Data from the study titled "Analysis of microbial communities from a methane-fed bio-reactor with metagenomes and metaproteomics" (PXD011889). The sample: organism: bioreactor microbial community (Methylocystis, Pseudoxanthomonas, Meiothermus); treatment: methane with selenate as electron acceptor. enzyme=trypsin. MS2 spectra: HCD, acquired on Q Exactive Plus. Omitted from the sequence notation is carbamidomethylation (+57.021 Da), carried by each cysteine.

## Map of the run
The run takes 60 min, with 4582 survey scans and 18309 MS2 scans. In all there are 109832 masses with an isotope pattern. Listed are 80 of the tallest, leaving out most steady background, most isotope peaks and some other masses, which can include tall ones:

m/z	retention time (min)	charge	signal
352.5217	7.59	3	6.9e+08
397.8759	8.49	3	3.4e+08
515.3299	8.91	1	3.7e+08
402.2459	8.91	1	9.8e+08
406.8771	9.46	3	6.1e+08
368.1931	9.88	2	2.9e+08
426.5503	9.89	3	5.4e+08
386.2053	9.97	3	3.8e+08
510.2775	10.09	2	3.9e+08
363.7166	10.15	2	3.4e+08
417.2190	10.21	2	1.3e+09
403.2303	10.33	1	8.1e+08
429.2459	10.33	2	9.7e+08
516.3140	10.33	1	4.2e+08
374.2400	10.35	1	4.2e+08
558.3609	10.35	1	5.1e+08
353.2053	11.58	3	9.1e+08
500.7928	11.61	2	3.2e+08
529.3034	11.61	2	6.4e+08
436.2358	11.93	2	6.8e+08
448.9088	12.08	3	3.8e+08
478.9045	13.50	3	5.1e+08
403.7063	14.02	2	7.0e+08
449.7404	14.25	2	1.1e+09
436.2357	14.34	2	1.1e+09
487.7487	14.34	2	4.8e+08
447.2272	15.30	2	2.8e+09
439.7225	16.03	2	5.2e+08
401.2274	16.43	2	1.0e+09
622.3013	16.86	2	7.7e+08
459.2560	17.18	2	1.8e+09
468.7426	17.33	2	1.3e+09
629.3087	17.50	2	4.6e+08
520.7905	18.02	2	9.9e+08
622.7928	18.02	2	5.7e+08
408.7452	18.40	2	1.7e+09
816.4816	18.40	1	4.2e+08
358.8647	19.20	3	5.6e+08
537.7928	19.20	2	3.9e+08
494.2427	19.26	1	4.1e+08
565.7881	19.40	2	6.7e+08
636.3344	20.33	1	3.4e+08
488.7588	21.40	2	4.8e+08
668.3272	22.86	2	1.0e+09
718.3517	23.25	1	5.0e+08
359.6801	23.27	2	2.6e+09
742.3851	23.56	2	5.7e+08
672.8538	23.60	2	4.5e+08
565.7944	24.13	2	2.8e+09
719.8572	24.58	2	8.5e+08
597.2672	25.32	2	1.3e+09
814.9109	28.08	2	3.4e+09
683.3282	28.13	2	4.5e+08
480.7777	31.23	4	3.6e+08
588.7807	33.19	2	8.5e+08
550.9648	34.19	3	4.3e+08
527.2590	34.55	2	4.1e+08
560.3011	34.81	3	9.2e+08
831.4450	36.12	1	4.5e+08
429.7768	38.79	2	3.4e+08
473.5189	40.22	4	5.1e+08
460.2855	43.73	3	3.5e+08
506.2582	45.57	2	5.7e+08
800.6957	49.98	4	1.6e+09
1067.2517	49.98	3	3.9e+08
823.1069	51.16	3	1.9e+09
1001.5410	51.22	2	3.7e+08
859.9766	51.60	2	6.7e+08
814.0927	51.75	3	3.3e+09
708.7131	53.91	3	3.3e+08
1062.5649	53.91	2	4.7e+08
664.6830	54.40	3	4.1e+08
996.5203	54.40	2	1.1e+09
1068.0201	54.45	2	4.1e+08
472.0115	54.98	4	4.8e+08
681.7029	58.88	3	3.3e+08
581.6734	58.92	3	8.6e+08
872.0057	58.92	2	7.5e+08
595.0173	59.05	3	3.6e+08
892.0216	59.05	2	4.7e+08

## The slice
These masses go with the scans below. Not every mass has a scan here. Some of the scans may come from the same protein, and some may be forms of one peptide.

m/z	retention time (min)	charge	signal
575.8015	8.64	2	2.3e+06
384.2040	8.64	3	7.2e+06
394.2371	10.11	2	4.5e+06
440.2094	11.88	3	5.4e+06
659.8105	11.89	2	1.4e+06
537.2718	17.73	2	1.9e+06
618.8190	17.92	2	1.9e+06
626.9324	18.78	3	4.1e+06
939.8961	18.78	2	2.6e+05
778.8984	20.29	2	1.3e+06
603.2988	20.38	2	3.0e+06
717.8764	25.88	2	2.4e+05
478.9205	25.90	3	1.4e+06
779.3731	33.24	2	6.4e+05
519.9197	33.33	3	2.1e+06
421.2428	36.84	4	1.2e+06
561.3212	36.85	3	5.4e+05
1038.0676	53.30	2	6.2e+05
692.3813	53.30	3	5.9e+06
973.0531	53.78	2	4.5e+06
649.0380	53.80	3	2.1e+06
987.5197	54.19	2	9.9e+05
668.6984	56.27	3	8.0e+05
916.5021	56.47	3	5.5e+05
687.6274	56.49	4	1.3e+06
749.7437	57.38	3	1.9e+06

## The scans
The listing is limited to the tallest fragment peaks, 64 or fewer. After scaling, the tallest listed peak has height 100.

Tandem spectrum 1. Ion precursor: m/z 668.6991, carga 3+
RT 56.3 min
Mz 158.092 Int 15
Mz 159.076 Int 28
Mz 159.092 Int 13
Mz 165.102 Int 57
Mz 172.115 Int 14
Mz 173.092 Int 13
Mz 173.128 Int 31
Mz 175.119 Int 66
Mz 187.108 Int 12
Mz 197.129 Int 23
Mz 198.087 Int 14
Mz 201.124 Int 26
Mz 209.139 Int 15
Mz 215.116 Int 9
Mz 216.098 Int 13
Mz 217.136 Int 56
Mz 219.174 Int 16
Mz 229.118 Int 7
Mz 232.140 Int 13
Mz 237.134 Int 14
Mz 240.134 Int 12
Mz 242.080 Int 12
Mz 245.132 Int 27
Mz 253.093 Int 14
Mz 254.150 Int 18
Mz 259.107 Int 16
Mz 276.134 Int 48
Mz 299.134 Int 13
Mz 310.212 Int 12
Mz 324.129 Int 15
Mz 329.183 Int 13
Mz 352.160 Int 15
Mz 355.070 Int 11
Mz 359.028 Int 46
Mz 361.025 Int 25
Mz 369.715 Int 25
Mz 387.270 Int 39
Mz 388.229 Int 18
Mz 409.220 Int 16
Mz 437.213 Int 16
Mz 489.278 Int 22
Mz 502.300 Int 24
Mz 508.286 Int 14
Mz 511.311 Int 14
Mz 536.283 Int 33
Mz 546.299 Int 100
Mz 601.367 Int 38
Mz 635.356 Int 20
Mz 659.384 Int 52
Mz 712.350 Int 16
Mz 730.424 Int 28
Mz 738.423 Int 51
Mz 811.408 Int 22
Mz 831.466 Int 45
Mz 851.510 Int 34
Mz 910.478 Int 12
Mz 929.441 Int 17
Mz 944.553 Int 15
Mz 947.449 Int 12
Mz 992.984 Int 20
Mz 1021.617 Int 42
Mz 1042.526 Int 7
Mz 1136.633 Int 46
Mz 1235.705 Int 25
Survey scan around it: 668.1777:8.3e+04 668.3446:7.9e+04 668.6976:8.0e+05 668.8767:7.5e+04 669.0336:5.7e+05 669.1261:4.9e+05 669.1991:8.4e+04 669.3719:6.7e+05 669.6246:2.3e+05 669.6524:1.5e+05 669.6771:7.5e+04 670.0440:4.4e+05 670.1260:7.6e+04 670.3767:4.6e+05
Fragment matches: 175.119 [y1+], 232.140 [y2+], 388.229 [y4+], 489.278 [y5+], 546.299 [y6+], 659.384 [y7+], 730.424 [y8+], 831.466 [y9+], 944.553 [y10+], 245.132 [b2+], 947.449 [b9+], 158.092 [y1-NH3+], 215.116 [y2-NH3+], 929.441 [b9-H2O+], 1042.526 [b10-H2O+], 217.136 [a2+], 198.087 [internal-GTG-H2O], 216.098 [internal-GTG], 329.183 [internal-LGTG]
Leading candidate: MLSSEQIGTLITALGTGVGR, probability 99%

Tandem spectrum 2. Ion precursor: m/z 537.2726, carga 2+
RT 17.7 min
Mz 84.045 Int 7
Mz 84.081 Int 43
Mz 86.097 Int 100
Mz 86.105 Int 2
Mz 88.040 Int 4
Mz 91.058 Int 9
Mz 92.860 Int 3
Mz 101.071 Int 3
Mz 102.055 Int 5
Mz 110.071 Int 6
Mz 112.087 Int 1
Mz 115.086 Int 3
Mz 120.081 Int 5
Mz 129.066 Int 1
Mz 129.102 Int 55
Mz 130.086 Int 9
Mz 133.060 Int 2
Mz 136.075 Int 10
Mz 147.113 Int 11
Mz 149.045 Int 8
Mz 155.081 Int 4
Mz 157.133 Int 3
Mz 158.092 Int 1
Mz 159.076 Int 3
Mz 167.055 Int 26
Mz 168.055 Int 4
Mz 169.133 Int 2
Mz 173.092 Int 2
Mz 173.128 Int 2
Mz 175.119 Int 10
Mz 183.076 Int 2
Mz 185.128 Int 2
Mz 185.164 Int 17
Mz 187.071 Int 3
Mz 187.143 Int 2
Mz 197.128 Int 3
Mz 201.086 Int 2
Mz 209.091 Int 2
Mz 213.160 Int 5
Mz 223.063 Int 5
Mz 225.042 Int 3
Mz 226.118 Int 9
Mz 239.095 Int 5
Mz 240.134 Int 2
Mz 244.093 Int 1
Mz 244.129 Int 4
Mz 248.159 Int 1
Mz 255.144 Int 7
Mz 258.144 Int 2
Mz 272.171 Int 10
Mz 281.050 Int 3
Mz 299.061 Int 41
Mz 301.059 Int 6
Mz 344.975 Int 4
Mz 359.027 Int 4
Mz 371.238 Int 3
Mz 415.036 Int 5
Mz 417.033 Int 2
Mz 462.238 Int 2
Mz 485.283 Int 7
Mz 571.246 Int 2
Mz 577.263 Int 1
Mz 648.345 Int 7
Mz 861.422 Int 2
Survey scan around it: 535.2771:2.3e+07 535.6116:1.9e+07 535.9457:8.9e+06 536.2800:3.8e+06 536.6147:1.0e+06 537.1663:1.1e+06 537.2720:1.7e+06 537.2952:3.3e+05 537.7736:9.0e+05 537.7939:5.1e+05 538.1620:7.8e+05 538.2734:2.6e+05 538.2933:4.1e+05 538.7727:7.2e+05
Fragment matches: 175.119 [y1+], 272.171 [y2+], 371.238 [y3+], 485.283 [y4+], 648.345 [y5+], 183.076 [b2+], 158.092 [y1-NH3+], 255.144 [y2-NH3+], 571.246 [b5-H2O+], 84.045 [a1+], 155.081 [a2+], 84.081 [imm K-NH3], 88.040 [imm D], 101.071 [imm Q], 112.087 [imm R-NH3], 136.075 [imm Y]
Leading candidate: [-17.0265]-QADKYNVPR, probability 85%; alternatively none of these, probability 15%

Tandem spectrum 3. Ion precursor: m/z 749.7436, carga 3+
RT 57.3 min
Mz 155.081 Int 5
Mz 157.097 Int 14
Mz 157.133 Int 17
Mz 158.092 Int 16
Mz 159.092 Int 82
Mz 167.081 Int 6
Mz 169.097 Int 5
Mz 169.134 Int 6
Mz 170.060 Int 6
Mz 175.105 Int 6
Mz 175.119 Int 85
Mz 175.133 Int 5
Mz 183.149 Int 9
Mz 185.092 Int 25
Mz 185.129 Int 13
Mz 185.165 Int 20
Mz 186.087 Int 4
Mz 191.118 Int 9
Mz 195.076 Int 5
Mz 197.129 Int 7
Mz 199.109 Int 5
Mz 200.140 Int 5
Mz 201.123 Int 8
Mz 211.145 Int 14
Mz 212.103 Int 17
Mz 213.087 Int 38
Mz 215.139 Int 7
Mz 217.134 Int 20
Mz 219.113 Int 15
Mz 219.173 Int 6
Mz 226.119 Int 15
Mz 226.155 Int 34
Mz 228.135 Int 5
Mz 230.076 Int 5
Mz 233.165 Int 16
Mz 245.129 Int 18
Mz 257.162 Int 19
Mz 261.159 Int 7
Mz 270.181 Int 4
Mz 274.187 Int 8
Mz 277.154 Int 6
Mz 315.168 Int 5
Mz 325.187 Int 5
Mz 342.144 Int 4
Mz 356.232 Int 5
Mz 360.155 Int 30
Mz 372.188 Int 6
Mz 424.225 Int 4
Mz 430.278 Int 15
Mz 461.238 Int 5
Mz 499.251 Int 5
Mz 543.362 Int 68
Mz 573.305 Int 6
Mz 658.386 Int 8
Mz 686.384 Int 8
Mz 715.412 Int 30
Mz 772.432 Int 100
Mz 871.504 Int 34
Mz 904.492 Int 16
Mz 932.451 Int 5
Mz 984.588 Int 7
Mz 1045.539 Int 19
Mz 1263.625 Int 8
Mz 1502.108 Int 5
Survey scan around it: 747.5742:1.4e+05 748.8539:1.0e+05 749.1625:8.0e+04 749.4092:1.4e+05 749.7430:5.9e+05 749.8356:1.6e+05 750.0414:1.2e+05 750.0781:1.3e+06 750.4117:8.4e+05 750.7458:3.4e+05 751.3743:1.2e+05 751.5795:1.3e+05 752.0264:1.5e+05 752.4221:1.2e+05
Fragment matches: 175.119 [y1+], 274.187 [y2+], 430.278 [y4+], 543.362 [y5+], 658.386 [y6+], 715.412 [y7+], 772.432 [y8+], 871.504 [y9+], 984.588 [y10+], 213.087 [b2+], 360.155 [b3+], 932.451 [b8+], 1045.539 [b9+], 158.092 [y1-NH3+], 257.162 [y2-NH3+], 356.232 [y3-NH3+], 195.076 [b2-H2O+], 342.144 [b3-H2O+], 185.092 [a2+], 157.097 [internal-VG], 157.133 [internal-AL-CO], 185.129 [internal-AL], 191.118 [internal-FA-CO], 217.134 [internal-PF-CO], 219.113 [internal-FA], 226.155 [internal-PK], 230.076 [internal-GGD], 233.165 [internal-LF-CO], 245.129 [internal-PF], 261.159 [internal-LF], 270.181 [internal-LVG], 277.154 [internal-YL], 424.225 [internal-YLF], 461.238 [internal-PSYL], 573.305 [internal-PKPSY], 686.384 [internal-PKPSYL]
Leading candidate: DPFPKPSYLFALVGGDLGVVR, probability 99%

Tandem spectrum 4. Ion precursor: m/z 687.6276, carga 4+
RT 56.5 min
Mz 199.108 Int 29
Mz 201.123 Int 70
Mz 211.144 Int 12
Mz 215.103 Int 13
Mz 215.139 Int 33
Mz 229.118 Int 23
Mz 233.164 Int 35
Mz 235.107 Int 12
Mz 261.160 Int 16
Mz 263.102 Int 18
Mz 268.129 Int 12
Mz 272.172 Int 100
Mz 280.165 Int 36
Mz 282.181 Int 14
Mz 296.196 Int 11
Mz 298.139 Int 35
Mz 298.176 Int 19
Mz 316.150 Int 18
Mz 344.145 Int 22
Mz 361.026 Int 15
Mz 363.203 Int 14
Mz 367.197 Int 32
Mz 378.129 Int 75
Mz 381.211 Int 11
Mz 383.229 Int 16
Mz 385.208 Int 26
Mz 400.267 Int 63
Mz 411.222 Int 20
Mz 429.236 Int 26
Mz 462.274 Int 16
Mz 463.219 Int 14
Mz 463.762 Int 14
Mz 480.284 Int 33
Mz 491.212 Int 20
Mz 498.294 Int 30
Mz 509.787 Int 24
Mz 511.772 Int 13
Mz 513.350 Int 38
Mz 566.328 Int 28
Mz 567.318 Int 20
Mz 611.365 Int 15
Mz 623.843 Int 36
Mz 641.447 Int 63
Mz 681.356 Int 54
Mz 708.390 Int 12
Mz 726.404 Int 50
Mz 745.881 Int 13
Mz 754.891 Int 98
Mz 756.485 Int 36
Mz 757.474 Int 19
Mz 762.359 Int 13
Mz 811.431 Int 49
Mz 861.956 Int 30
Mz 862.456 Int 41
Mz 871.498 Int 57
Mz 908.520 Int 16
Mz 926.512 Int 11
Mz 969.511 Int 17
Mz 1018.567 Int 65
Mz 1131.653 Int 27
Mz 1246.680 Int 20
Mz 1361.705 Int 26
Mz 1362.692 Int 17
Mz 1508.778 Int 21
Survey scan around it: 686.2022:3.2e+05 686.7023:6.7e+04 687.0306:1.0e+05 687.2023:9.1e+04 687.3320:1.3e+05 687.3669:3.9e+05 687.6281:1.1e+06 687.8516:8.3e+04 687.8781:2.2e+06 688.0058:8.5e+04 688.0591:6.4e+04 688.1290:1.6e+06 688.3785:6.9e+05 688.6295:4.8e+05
Fragment matches: 272.172 [y2+], 400.267 [y3+], 513.350 [y4+], 641.447 [y5+], 871.498 [y7+], 1018.567 [y8+], 509.787 [y8++], 1131.653 [y9+], 566.328 [y9++], 1246.680 [y10+], 623.843 [y10++], 1361.705 [y11+], 681.356 [y11++], 1508.778 [y12+], 754.891 [y12++], 811.431 [y13++], 861.956 [y14++], 201.123 [b2+], 298.176 [b3+], 498.294 [b5+], 926.512 [b9+], 745.881 [y12-H2O++], 280.165 [b3-H2O+], 381.211 [b4-H2O+], 480.284 [b5-H2O+], 567.318 [b6-H2O+], 199.108 [internal-PT], 215.103 [internal-DV], 215.139 [internal-TL], 229.118 [internal-LD], 233.164 [internal-LF-CO], 235.107 [internal-FD-CO], 261.160 [internal-LF], 263.102 [internal-FD], 298.139 [internal-DVT-H2O], 316.150 [internal-DVT], 344.145 [internal-DDL], 378.129 [internal-FDD], 385.208 [internal-SPTV], 429.236 [internal-SLLD], 491.212 [internal-LFDD], 862.456 [y14++ M+1]
Leading candidate: LSPTVSLLDVTLFDDLFDDKIKPR, probability 99%

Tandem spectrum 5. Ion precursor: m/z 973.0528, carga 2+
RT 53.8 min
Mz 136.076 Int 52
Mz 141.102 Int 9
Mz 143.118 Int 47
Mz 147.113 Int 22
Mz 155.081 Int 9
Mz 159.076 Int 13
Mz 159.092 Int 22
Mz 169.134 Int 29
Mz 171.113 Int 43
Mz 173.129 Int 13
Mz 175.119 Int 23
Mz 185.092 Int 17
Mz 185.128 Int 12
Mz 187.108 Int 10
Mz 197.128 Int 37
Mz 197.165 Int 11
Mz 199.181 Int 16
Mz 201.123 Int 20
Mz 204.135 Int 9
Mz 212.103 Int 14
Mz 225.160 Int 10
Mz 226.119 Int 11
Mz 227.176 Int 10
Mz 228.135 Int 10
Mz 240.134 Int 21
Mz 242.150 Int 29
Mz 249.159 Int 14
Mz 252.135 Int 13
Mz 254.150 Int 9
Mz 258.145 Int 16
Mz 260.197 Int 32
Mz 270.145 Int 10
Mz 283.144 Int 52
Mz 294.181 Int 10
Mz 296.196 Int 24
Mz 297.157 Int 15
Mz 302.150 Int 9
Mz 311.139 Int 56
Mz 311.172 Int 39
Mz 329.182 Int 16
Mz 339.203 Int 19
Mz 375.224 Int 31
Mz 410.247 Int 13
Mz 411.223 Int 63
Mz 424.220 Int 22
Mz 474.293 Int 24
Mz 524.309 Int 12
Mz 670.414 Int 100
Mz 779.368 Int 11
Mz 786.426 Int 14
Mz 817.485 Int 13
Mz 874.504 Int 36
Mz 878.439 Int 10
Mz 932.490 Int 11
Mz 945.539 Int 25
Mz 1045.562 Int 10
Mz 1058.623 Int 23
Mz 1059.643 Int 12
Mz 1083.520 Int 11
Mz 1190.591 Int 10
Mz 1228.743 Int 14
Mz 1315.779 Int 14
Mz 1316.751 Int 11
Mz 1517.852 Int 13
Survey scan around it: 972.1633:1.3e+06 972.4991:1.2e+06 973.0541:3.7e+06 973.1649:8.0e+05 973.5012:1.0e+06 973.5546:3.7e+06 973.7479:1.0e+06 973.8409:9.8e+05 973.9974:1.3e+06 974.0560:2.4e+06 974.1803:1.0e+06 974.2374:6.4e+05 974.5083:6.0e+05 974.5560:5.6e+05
Fragment matches: 147.113 [y1+], 260.197 [y2+], 375.224 [y3+], 474.293 [y4+], 670.414 [y6+], 817.485 [y7+], 874.504 [y8+], 945.539 [y9+], 1058.623 [y10+], 1517.852 [y15+], 171.113 [b2+], 242.150 [b3+], 329.182 [b4+], 311.172 [b4-H2O+], 143.118 [a2+], 240.134 [internal-ASV-H2O], 258.145 [internal-ASV], 296.196 [internal-PVV], 302.150 [internal-GFP], 411.223 [internal-PVVD], 524.309 [internal-PVVDL]
Leading candidate: GIASVTTSGILAGFPVVDLK, probability 99%

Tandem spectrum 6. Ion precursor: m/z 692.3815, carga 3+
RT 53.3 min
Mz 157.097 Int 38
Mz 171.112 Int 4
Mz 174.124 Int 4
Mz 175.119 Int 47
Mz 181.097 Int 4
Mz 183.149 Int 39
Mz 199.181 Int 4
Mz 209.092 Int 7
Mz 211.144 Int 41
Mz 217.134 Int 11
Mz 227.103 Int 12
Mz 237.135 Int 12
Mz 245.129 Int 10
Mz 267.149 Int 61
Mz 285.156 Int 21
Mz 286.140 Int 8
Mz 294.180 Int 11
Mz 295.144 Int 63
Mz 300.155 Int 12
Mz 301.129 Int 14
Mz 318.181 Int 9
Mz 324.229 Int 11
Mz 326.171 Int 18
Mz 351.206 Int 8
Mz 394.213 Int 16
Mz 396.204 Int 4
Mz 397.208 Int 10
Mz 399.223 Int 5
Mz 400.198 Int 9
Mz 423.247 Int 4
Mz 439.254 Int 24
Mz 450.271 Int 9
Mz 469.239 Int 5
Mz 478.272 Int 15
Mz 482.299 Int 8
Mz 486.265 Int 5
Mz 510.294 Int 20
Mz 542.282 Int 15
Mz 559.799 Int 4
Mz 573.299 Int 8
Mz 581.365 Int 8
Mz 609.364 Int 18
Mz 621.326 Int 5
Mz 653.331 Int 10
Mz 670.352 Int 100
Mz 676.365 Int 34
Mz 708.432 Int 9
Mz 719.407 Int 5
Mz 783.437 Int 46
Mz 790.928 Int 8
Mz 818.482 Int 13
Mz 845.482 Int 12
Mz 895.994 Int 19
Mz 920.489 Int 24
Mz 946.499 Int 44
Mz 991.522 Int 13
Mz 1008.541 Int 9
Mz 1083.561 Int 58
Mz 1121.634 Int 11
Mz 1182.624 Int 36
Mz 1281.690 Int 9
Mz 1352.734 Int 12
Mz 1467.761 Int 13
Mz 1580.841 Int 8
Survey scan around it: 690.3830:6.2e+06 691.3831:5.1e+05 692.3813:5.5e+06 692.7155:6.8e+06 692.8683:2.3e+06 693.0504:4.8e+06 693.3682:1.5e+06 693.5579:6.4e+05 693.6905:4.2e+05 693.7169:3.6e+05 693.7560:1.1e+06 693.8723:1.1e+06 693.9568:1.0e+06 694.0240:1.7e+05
Fragment matches: 175.119 [y1+], 486.265 [y4+], 573.299 [y5+], 670.352 [y6+], 783.437 [y7+], 946.499 [y8+], 1083.561 [y9+], 542.282 [y9++], 1182.624 [y10+], 1281.690 [y11+], 1352.734 [y12+], 1467.761 [y13+], 1580.841 [y14+], 790.928 [y14++], 895.994 [y16++], 157.097 [b2+], 285.156 [b3+], 469.239 [y4-NH3+], 653.331 [y6-NH3+], 171.112 [internal-AV], 183.149 [internal-PL-CO], 211.144 [internal-PL], 237.135 [internal-VH], 286.140 [internal-DAV], 300.155 [internal-LDA], 301.129 [internal-HY], 324.229 [internal-PLL], 399.223 [internal-LDAV], 400.198 [internal-VHY], 439.254 [internal-PLLD], 510.294 [internal-PLLDA], 609.364 [internal-PLLDAV]
Leading candidate: GVQPLLDAVVHYLPSPVDR, probability 99%

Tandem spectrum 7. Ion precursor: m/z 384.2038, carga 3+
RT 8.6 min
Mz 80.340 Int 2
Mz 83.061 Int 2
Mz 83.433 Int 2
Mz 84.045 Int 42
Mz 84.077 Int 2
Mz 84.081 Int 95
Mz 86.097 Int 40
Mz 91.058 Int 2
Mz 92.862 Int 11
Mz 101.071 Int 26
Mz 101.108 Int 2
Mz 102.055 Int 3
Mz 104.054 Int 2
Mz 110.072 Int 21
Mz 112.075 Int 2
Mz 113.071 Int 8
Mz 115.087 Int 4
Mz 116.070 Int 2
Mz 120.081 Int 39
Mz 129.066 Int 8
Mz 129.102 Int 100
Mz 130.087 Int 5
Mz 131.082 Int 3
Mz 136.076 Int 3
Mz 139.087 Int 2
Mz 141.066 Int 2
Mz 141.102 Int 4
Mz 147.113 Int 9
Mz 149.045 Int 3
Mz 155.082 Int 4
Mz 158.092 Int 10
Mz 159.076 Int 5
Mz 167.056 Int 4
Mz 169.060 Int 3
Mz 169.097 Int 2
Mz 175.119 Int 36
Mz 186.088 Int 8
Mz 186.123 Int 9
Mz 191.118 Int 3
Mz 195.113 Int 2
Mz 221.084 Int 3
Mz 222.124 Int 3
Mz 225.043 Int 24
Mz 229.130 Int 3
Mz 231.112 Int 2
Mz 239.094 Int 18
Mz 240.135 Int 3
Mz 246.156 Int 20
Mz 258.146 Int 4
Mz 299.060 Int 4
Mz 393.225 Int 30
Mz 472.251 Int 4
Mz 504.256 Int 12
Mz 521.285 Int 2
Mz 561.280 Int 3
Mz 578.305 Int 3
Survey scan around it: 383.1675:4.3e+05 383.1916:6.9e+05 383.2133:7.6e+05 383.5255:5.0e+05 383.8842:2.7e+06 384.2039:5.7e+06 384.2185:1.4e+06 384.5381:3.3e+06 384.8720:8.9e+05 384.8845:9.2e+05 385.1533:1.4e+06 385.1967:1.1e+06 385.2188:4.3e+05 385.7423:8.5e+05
Fragment matches: 175.119 [y1+], 246.156 [y2+], 393.225 [y3+], 521.285 [y4+], 578.305 [y5+], 472.251 [b5+], 158.092 [y1-NH3+], 229.130 [y2-NH3+], 504.256 [y4-NH3+], 561.280 [y5-NH3+], 240.135 [b2-NH3+], 120.081 [b2-H2O++], 101.108 [a1+], 84.045 [imm Q-NH3], 84.081 [imm K-NH3], 101.071 [imm Q]
Leading candidate: KQTGGTGQFAR, probability 99%

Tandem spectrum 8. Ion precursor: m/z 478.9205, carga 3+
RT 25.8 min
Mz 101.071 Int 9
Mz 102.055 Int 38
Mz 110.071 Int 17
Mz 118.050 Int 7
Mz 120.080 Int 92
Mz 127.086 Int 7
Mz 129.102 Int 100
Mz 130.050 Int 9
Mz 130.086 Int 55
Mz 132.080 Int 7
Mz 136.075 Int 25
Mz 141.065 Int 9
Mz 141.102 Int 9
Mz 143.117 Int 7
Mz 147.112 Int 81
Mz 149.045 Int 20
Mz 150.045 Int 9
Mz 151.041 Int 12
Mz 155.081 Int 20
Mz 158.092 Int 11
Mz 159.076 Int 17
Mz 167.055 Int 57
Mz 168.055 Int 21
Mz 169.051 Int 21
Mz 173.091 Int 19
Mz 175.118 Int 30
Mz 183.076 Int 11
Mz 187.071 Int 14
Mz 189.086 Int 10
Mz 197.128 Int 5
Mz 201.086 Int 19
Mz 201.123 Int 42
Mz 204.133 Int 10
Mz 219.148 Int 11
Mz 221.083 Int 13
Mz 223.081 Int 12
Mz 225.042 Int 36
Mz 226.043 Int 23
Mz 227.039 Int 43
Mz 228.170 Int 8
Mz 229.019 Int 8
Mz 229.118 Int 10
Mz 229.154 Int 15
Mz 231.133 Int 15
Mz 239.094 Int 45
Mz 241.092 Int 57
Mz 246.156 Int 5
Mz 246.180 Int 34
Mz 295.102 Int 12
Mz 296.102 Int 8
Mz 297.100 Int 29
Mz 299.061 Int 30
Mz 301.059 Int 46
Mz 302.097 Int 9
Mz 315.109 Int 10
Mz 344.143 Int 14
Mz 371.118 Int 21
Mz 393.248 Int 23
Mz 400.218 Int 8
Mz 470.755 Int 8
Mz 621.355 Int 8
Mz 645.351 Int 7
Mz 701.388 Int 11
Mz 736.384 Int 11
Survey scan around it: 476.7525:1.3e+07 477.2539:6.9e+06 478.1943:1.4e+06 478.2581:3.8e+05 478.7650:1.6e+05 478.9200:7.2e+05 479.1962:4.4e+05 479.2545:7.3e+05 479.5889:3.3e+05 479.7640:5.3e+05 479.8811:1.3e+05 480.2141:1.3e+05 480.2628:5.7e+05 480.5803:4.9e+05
Fragment matches: 147.112 [y1+], 246.180 [y2+], 393.248 [y3+], 197.128 [y3++], 621.355 [y5+], 736.384 [y6+], 228.170 [b2+], 129.102 [y1-H2O+], 130.086 [y1-NH3+], 229.154 [y2-NH3+], 302.097 [internal-ADD], 344.143 [internal-DDI], 400.218 [internal-KEAA], 102.055 [imm E], 120.080 [imm F]
Leading candidate: VKEAAEADDIFVK, probability 99%

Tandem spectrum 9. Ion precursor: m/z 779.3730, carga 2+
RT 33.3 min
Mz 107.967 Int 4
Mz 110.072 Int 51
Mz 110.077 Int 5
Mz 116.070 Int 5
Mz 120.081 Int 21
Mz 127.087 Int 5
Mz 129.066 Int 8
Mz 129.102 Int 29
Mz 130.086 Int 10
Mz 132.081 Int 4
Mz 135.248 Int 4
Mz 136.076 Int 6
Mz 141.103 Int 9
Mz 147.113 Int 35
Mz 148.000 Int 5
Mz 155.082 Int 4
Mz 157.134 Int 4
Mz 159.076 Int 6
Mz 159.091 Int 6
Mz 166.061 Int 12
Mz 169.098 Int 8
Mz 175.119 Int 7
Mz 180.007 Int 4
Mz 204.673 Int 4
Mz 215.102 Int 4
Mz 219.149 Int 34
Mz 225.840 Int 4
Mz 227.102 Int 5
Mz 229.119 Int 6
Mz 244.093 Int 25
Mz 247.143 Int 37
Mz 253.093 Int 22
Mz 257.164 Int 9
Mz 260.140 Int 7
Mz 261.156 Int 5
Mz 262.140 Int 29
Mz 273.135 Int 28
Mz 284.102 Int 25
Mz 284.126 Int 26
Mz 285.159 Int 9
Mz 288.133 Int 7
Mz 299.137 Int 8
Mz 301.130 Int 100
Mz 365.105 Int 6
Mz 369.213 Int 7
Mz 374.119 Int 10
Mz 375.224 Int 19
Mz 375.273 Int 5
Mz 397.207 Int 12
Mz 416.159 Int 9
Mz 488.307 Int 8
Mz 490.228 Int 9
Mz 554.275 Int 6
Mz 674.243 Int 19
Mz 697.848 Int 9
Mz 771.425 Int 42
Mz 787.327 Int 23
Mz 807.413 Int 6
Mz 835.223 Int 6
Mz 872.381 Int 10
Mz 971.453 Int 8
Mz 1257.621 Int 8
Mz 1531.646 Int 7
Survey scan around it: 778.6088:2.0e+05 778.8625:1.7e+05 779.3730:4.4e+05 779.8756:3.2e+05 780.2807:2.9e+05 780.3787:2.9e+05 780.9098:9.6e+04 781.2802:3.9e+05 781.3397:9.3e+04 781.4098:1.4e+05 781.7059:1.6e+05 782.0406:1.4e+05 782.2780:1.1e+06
Fragment matches: 147.113 [y1+], 262.140 [y2+], 375.224 [y3+], 488.307 [y4+], 771.425 [y7+], 1257.621 [y11+], 697.848 [y12++], 301.130 [b2+], 416.159 [b3+], 674.243 [b5+], 787.327 [b6+], 129.102 [y1-H2O+], 130.086 [y1-NH3+], 273.135 [a2+], 141.103 [internal-PA-CO], 169.098 [internal-PA], 229.119 [internal-DL], 253.093 [internal-HD], 284.126 [internal-PAD], 374.119 [internal-DEE], 397.207 [internal-IPAD], 110.072 [imm H], 136.076 [imm Y]
Leading candidate: YHDEEIPADLLDK, probability 99%

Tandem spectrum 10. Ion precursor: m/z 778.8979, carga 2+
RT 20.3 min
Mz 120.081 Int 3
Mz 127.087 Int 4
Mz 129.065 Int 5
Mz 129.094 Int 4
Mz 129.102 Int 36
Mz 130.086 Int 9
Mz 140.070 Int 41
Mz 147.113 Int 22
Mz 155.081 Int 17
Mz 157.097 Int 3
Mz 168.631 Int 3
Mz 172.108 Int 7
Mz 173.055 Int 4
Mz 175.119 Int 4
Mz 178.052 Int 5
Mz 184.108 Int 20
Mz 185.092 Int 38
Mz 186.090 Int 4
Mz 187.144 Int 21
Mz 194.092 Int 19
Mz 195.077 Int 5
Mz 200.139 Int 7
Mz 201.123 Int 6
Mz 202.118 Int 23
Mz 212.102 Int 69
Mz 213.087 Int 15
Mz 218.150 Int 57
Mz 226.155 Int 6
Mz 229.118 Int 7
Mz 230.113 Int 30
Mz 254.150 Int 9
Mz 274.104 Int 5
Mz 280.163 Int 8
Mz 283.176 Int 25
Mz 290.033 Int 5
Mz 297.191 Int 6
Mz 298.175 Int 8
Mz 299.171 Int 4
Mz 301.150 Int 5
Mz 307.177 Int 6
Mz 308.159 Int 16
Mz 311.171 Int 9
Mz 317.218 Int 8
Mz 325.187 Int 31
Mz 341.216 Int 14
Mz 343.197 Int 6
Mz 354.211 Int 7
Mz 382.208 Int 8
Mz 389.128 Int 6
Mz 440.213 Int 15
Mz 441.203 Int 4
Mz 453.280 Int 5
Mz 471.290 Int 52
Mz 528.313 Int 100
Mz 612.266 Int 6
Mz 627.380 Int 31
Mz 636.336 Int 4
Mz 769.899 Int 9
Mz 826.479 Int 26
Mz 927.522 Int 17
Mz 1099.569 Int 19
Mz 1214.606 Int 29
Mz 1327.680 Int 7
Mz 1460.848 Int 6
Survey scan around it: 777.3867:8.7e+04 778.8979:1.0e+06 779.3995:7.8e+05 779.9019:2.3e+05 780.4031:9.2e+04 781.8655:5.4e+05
Fragment matches: 147.113 [y1+], 218.150 [y2+], 317.218 [y3+], 471.290 [y5+], 528.313 [y6+], 627.380 [y7+], 826.479 [y9+], 927.522 [y10+], 1099.569 [y12+], 1214.606 [y13+], 1327.680 [y14+], 230.113 [b2+], 343.197 [b3+], 129.102 [y1-H2O+], 130.086 [y1-NH3+], 200.139 [y2-H2O+], 201.123 [y2-NH3+], 212.102 [b2-H2O+], 213.087 [b2-NH3+], 325.187 [b3-H2O+], 440.213 [b4-H2O+], 441.203 [b4-NH3+], 612.266 [b6-H2O+], 202.118 [a2+], 769.899 [precursor-H2O++], 127.087 [internal-GP-CO], 155.081 [internal-GP], 157.097 [internal-VG], 173.055 [internal-DG], 229.118 [internal-ID], 254.150 [internal-VGP], 274.104 [internal-GDT], 299.171 [internal-AQV], 301.150 [internal-TAQ], 311.171 [internal-VGPG], 382.208 [internal-QVGP], 389.128 [internal-DGDT]
Leading candidate: QTIDGDTAQVGPGVAK, probability 99%

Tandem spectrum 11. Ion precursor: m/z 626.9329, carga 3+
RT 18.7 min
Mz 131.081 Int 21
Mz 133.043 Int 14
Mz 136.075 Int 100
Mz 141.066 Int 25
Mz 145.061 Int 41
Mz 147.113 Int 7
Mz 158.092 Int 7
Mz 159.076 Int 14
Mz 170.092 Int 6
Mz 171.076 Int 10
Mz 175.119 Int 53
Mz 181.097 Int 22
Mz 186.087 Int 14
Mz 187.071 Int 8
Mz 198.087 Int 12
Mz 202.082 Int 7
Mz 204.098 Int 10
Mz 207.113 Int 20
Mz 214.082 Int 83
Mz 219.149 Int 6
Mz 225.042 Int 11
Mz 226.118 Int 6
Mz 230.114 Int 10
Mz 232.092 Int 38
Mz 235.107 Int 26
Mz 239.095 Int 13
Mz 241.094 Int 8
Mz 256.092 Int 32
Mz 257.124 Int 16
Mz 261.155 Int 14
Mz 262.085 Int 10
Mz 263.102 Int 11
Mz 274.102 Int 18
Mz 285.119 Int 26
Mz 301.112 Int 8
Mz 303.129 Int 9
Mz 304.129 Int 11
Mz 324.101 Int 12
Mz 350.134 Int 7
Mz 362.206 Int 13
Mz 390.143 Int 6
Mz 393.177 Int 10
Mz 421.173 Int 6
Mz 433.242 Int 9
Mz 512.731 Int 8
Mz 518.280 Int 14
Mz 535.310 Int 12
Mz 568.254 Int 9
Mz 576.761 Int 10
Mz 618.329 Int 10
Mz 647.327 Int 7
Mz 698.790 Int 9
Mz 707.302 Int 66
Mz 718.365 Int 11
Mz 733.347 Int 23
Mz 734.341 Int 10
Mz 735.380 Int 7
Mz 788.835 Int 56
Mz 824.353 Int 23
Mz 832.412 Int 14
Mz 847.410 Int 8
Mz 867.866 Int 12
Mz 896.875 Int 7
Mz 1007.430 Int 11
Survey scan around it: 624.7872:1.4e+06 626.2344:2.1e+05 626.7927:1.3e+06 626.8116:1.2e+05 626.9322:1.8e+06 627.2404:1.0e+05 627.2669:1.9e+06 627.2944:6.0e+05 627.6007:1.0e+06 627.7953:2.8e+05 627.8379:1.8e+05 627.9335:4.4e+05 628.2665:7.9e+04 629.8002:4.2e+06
Fragment matches: 175.119 [y1+], 535.310 [y4+], 512.731 [y8++], 576.761 [y9++], 707.302 [y11++], 788.835 [y12++], 824.353 [y13++], 867.866 [y14++], 145.061 [b2+], 232.092 [b3+], 303.129 [b4+], 158.092 [y1-NH3+], 518.280 [y4-NH3+], 647.327 [y5-NH3+], 718.365 [y6-NH3+], 847.410 [y7-NH3+], 1007.430 [y8-NH3+], 568.254 [y9-NH3++], 698.790 [y11-NH3++], 214.082 [b3-H2O+], 285.119 [b4-H2O+], 204.098 [a3+], 131.081 [internal-SA-CO], 141.066 [internal-SA-H2O], 159.076 [internal-SA], 187.071 [internal-EG], 207.113 [internal-AY-CO], 230.114 [internal-TQ], 235.107 [internal-AY], 262.085 [internal-CT], 324.101 [internal-YC], 390.143 [internal-CTQ], 133.043 [imm C(cam)], 136.075 [imm Y]
Leading candidate: SGSAYCTQCEAEGFRR, probability 99%

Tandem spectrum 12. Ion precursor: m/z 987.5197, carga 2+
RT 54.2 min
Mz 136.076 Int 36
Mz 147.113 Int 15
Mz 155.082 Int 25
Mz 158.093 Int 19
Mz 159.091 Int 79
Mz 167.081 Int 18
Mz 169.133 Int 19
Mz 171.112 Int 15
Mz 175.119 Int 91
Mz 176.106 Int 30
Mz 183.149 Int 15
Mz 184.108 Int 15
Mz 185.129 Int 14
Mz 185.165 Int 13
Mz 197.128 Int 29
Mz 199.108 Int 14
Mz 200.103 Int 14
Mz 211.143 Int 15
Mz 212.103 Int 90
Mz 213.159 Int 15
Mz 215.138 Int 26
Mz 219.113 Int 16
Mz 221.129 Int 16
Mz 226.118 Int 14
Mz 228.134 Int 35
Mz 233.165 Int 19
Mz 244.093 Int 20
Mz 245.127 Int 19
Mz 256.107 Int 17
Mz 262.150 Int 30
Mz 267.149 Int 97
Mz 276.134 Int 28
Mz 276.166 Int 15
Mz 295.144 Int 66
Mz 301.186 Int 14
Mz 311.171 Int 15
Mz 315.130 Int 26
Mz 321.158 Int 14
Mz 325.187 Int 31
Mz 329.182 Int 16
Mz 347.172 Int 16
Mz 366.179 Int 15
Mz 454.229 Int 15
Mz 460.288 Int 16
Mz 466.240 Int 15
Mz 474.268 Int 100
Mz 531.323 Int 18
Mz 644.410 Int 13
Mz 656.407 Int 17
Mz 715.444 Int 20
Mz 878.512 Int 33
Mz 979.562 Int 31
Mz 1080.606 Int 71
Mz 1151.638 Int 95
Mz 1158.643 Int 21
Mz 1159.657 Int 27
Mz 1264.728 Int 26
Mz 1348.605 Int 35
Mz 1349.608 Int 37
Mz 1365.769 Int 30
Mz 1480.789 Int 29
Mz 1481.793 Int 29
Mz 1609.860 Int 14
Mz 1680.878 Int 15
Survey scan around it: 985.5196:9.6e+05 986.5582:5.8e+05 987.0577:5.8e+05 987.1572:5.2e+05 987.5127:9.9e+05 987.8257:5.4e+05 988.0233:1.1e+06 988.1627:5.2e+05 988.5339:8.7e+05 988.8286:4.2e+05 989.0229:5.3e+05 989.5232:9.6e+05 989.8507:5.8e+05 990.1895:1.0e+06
Fragment matches: 175.119 [y1+], 460.288 [y4+], 531.323 [y5+], 644.410 [y6+], 715.444 [y7+], 878.512 [y8+], 979.562 [y9+], 1080.606 [y10+], 1151.638 [y11+], 1264.728 [y12+], 1365.769 [y13+], 1480.789 [y14+], 295.144 [b2+], 366.179 [b3+], 158.093 [y1-NH3+], 267.149 [a2+], 200.103 [internal-AGA], 244.093 [internal-GAD], 276.134 [internal-FAG], 315.130 [internal-AGAD], 347.172 [internal-FAGA], 136.076 [imm Y], 1481.793 [y14+ M+1]
Leading candidate: FFAGADTLATTYALATAIR, probability 99%

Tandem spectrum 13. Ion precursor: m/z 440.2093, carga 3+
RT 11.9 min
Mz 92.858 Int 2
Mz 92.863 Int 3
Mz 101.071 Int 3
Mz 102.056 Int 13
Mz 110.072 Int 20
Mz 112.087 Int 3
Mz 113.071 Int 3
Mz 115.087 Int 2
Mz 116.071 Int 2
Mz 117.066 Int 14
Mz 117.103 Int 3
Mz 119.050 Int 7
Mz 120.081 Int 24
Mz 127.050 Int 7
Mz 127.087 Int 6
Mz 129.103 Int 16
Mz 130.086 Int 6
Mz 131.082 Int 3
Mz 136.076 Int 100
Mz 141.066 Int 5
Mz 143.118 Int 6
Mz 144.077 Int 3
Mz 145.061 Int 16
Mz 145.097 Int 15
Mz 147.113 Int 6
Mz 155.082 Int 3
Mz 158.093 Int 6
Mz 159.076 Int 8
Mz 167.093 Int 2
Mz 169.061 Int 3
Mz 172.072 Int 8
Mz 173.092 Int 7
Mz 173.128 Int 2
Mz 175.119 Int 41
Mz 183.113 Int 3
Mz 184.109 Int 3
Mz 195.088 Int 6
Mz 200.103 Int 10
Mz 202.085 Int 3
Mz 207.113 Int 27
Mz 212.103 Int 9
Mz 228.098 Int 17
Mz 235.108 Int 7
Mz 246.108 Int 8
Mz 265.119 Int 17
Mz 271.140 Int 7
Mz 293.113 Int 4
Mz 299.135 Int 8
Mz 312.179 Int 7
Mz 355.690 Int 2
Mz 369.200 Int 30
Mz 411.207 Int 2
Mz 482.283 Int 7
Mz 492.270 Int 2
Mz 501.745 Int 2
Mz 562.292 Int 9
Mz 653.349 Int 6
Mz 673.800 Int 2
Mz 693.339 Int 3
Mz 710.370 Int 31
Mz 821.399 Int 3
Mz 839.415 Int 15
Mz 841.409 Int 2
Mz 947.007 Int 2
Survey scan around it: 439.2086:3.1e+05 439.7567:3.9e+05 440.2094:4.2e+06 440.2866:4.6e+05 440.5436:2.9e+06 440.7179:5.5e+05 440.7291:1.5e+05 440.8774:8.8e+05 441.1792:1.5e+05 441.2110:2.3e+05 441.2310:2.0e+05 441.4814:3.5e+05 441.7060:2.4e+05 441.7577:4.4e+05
Fragment matches: 175.119 [y1+], 312.179 [y2+], 369.200 [y3+], 482.283 [y4+], 653.349 [y6+], 710.370 [y7+], 355.690 [y7++], 839.415 [y8+], 501.745 [y9++], 145.061 [b2+], 246.108 [b3+], 158.093 [y1-NH3+], 693.339 [y7-NH3+], 821.399 [y8-H2O+], 411.207 [y8-H2O++], 127.050 [b2-H2O+], 228.098 [b3-H2O+], 299.135 [b4-H2O+], 117.066 [a2+], 131.082 [internal-GT-CO], 141.066 [internal-GT-H2O], 144.077 [internal-GN-CO], 145.097 [internal-TA-CO], 155.082 [internal-TA-H2O], 159.076 [internal-GT], 167.093 [internal-GH-CO], 172.072 [internal-GN], 173.092 [internal-TA], 195.088 [internal-GH], 207.113 [internal-AY-CO], 235.108 [internal-AY], 265.119 [internal-YE-CO], 293.113 [internal-YE], 102.056 [imm E], 110.072 [imm H], 112.087 [imm R-NH3], 136.076 [imm Y]
Leading candidate: SGTAYEGGNLGHR, probability 99%

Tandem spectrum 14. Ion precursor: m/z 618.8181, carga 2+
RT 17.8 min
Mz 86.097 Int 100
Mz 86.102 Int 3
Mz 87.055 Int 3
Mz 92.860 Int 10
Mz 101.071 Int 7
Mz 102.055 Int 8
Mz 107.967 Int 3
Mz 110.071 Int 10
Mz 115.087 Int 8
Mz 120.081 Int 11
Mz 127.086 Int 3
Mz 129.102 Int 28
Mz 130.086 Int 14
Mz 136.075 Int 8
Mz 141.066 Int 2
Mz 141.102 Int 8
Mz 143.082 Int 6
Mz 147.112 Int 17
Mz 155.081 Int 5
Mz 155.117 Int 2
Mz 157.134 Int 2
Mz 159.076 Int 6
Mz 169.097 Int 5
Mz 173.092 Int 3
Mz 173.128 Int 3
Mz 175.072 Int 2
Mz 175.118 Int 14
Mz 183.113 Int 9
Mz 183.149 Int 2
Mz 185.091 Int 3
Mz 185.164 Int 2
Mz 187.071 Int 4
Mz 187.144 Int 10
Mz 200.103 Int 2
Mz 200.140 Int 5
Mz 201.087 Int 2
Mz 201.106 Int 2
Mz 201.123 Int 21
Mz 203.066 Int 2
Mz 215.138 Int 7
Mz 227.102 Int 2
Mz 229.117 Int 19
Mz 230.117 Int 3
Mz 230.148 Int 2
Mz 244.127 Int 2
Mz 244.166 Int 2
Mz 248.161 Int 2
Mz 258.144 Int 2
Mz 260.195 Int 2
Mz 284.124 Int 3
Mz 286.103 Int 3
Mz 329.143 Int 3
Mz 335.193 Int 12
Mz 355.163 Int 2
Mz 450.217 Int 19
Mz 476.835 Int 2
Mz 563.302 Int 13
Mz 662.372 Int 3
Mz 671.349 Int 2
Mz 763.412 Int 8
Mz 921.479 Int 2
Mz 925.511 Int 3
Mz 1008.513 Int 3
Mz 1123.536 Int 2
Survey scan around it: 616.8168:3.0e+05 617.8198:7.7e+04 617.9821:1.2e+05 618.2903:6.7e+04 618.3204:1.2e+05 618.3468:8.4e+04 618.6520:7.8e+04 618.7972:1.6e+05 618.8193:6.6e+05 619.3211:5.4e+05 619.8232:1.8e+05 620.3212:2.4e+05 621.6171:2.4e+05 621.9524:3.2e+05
Fragment matches: 147.112 [y1+], 248.161 [y2+], 335.193 [y3+], 450.217 [y4+], 563.302 [y5+], 662.372 [y6+], 763.412 [y7+], 921.479 [y9+], 1008.513 [y10+], 1123.536 [y11+], 229.117 [b2+], 129.102 [y1-H2O+], 130.086 [y1-NH3+], 230.148 [y2-H2O+], 355.163 [b4-H2O+], 201.123 [a2+], 141.066 [internal-GT-H2O], 159.076 [internal-GT], 175.072 [internal-DS-CO], 203.066 [internal-DS], 86.097 [imm L/I]
Leading candidate: IDSGTTVLN[+0.9840]STK, probability 99%

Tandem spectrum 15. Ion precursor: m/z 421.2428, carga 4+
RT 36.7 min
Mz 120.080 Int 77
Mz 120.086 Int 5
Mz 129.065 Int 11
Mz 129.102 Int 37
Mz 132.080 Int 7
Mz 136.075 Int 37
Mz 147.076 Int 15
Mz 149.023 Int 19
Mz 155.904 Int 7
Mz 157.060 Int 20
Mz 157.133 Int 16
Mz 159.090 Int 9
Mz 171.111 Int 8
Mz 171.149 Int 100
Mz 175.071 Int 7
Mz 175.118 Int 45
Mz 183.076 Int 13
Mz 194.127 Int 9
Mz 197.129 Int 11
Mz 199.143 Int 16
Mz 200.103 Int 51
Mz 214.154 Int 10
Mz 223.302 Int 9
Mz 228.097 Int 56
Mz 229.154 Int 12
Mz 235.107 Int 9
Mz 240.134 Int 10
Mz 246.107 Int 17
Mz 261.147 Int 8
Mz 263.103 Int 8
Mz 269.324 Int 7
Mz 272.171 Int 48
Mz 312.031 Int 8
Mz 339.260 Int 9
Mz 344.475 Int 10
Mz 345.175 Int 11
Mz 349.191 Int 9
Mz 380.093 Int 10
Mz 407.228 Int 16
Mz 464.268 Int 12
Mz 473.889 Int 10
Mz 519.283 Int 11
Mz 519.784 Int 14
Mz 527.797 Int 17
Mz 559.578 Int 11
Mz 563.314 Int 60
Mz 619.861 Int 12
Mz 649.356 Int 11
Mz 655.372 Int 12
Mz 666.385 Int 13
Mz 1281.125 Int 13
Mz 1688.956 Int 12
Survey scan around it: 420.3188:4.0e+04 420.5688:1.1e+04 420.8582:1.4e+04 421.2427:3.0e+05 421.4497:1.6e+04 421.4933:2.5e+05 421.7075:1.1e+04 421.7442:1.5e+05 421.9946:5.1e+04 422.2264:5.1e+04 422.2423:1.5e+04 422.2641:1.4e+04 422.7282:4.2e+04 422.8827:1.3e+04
Fragment matches: 175.118 [y1+], 272.171 [y2+], 666.385 [y5+], 407.228 [y6++], 527.797 [y8++], 563.314 [y9++], 619.861 [y10++], 655.372 [y11++], 199.143 [b2+], 649.356 [y5-NH3+], 519.283 [y8-NH3++], 171.149 [a2+], 147.076 [internal-SS-CO], 157.060 [internal-SS-H2O], 175.071 [internal-SS], 200.103 [internal-AQ], 228.097 [internal-SSA-H2O], 246.107 [internal-SSA], 345.175 [internal-VSSA], 120.080 [imm F], 519.784 [y8-NH3++ M+1]
Leading candidate: VVSSALAQIFTHRPR, probability 99%

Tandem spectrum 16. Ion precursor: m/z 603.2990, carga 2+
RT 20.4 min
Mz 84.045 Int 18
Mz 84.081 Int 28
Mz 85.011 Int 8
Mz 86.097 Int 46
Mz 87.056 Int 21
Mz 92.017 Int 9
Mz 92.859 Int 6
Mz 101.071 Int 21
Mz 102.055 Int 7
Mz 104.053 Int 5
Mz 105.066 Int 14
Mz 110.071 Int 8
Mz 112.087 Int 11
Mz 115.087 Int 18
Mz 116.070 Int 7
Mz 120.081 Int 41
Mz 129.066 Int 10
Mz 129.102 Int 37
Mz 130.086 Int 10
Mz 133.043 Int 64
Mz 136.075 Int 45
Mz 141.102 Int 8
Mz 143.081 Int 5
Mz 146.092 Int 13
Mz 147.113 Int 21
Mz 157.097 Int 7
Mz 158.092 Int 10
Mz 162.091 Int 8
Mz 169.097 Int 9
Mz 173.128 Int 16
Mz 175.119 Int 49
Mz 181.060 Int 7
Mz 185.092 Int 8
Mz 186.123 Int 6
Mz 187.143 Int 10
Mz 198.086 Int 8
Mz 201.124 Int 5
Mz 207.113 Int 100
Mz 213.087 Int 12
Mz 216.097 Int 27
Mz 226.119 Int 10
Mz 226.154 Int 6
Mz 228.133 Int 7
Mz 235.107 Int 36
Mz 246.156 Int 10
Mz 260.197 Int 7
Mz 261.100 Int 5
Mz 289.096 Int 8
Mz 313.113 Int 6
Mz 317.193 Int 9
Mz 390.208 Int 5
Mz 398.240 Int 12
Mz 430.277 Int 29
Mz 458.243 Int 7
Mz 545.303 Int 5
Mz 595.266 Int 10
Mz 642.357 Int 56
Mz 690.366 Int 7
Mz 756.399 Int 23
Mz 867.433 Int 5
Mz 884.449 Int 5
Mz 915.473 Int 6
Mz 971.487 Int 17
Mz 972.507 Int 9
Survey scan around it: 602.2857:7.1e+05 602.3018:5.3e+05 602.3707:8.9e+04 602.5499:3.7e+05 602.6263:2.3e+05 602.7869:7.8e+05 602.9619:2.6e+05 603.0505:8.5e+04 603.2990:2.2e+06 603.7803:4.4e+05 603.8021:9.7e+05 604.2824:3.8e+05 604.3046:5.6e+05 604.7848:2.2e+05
Fragment matches: 175.119 [y1+], 246.156 [y2+], 317.193 [y3+], 430.277 [y4+], 545.303 [y5+], 642.357 [y6+], 756.399 [y7+], 884.449 [y8+], 971.487 [y9+], 235.107 [b2+], 158.092 [y1-NH3+], 867.433 [y8-NH3+], 207.113 [a2+], 115.087 [internal-AA-CO], 143.081 [internal-AA], 185.092 [internal-PD-CO], 198.086 [internal-SQ-H2O], 213.087 [internal-PD], 216.097 [internal-SQ], 84.045 [imm Q-NH3], 86.097 [imm L/I], 87.056 [imm N], 101.071 [imm Q], 112.087 [imm R-NH3], 120.081 [imm F]
Leading candidate: SFSQNPDLAAR, probability 99%

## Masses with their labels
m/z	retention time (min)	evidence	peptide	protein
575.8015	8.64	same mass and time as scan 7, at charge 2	KQTGGTGQFAR	fusA
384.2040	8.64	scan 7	KQTGGTGQFAR	fusA
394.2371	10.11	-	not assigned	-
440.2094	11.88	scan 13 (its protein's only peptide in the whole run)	SGTAYEGGNLGHR	glnA (rests on one peptide)
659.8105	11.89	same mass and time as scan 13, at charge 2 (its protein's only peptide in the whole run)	SGTAYEGGNLGHR	glnA (rests on one peptide)
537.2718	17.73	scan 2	[-17.0265]-QADKYNVPR	fusA
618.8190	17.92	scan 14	IDSGTTVLN[+0.9840]STK	fusA
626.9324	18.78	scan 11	SGSAYCTQCEAEGFRR	pepN
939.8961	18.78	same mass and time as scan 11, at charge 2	SGSAYCTQCEAEGFRR	pepN
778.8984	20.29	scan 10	QTIDGDTAQVGPGVAK	Protein FixA (A0ABX6EHK0)
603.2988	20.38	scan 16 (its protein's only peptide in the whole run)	SFSQNPDLAAR	General stress protein (A0A3G8M9A6) (rests on one peptide)
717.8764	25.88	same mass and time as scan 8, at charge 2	VKEAAEADDIFVK	DNA gyrase subunit B (A0A9W6GW22)
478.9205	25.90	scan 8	VKEAAEADDIFVK	DNA gyrase subunit B (A0A9W6GW22)
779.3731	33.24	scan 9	YHDEEIPADLLDK	fusA
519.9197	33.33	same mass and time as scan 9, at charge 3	YHDEEIPADLLDK	fusA
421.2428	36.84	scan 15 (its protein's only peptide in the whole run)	VVSSALAQIFTHRPR	Bifunctional enoyl-CoA hydratase/phosphate acetyltransferase (A0ABX6EF16) (rests on one peptide)
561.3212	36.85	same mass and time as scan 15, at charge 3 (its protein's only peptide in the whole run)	VVSSALAQIFTHRPR	Bifunctional enoyl-CoA hydratase/phosphate acetyltransferase (A0ABX6EF16) (rests on one peptide)
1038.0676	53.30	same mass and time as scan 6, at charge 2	GVQPLLDAVVHYLPSPVDR	fusA
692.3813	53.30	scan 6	GVQPLLDAVVHYLPSPVDR	fusA
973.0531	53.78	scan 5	GIASVTTSGILAGFPVVDLK	fusA
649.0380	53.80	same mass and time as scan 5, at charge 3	GIASVTTSGILAGFPVVDLK	fusA
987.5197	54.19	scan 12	FFAGADTLATTYALATAIR	Protein FixA (A0ABX6EHK0)
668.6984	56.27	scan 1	MLSSEQIGTLITALGTGVGR	DNA gyrase subunit B (A0A9W6GW22)
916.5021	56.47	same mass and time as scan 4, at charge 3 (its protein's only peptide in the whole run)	LSPTVSLLDVTLFDDLFDDKIKPR	nosZ (rests on one peptide)
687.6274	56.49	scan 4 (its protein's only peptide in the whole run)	LSPTVSLLDVTLFDDLFDDKIKPR	nosZ (rests on one peptide)
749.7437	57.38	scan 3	DPFPKPSYLFALVGGDLGVVR	pepN

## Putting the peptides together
- Scans 1 and 8: 2 peptides of DNA gyrase subunit B (gyrB_2, A0A9W6GW22, Methylocystis echinoides). These scans cover residues 478-497 and 775-787 of its 812 residues.
- Scans 2, 5, 6, 7, 9 and 14: 6 peptides of Elongation factor G (fusA, A0A3G8M7C7, Methylocystis rosea). These scans cover residues 122-130, 195-207, 267-285, 335-346, 498-508 and 544-563 of its 691 residues.
- Scans 3 and 11: 2 peptides of Aminopeptidase N (pepN, A0A9W6LSY8, Methylocystis echinoides). These scans cover residues 118-133 and 185-205 of its 883 residues.
- Scans 10 and 12: 2 peptides of Protein FixA (F7D13_07615, A0ABX6EHK0, Methylocystis rosea). These scans cover residues 88-106 and 123-138 of its 280 residues.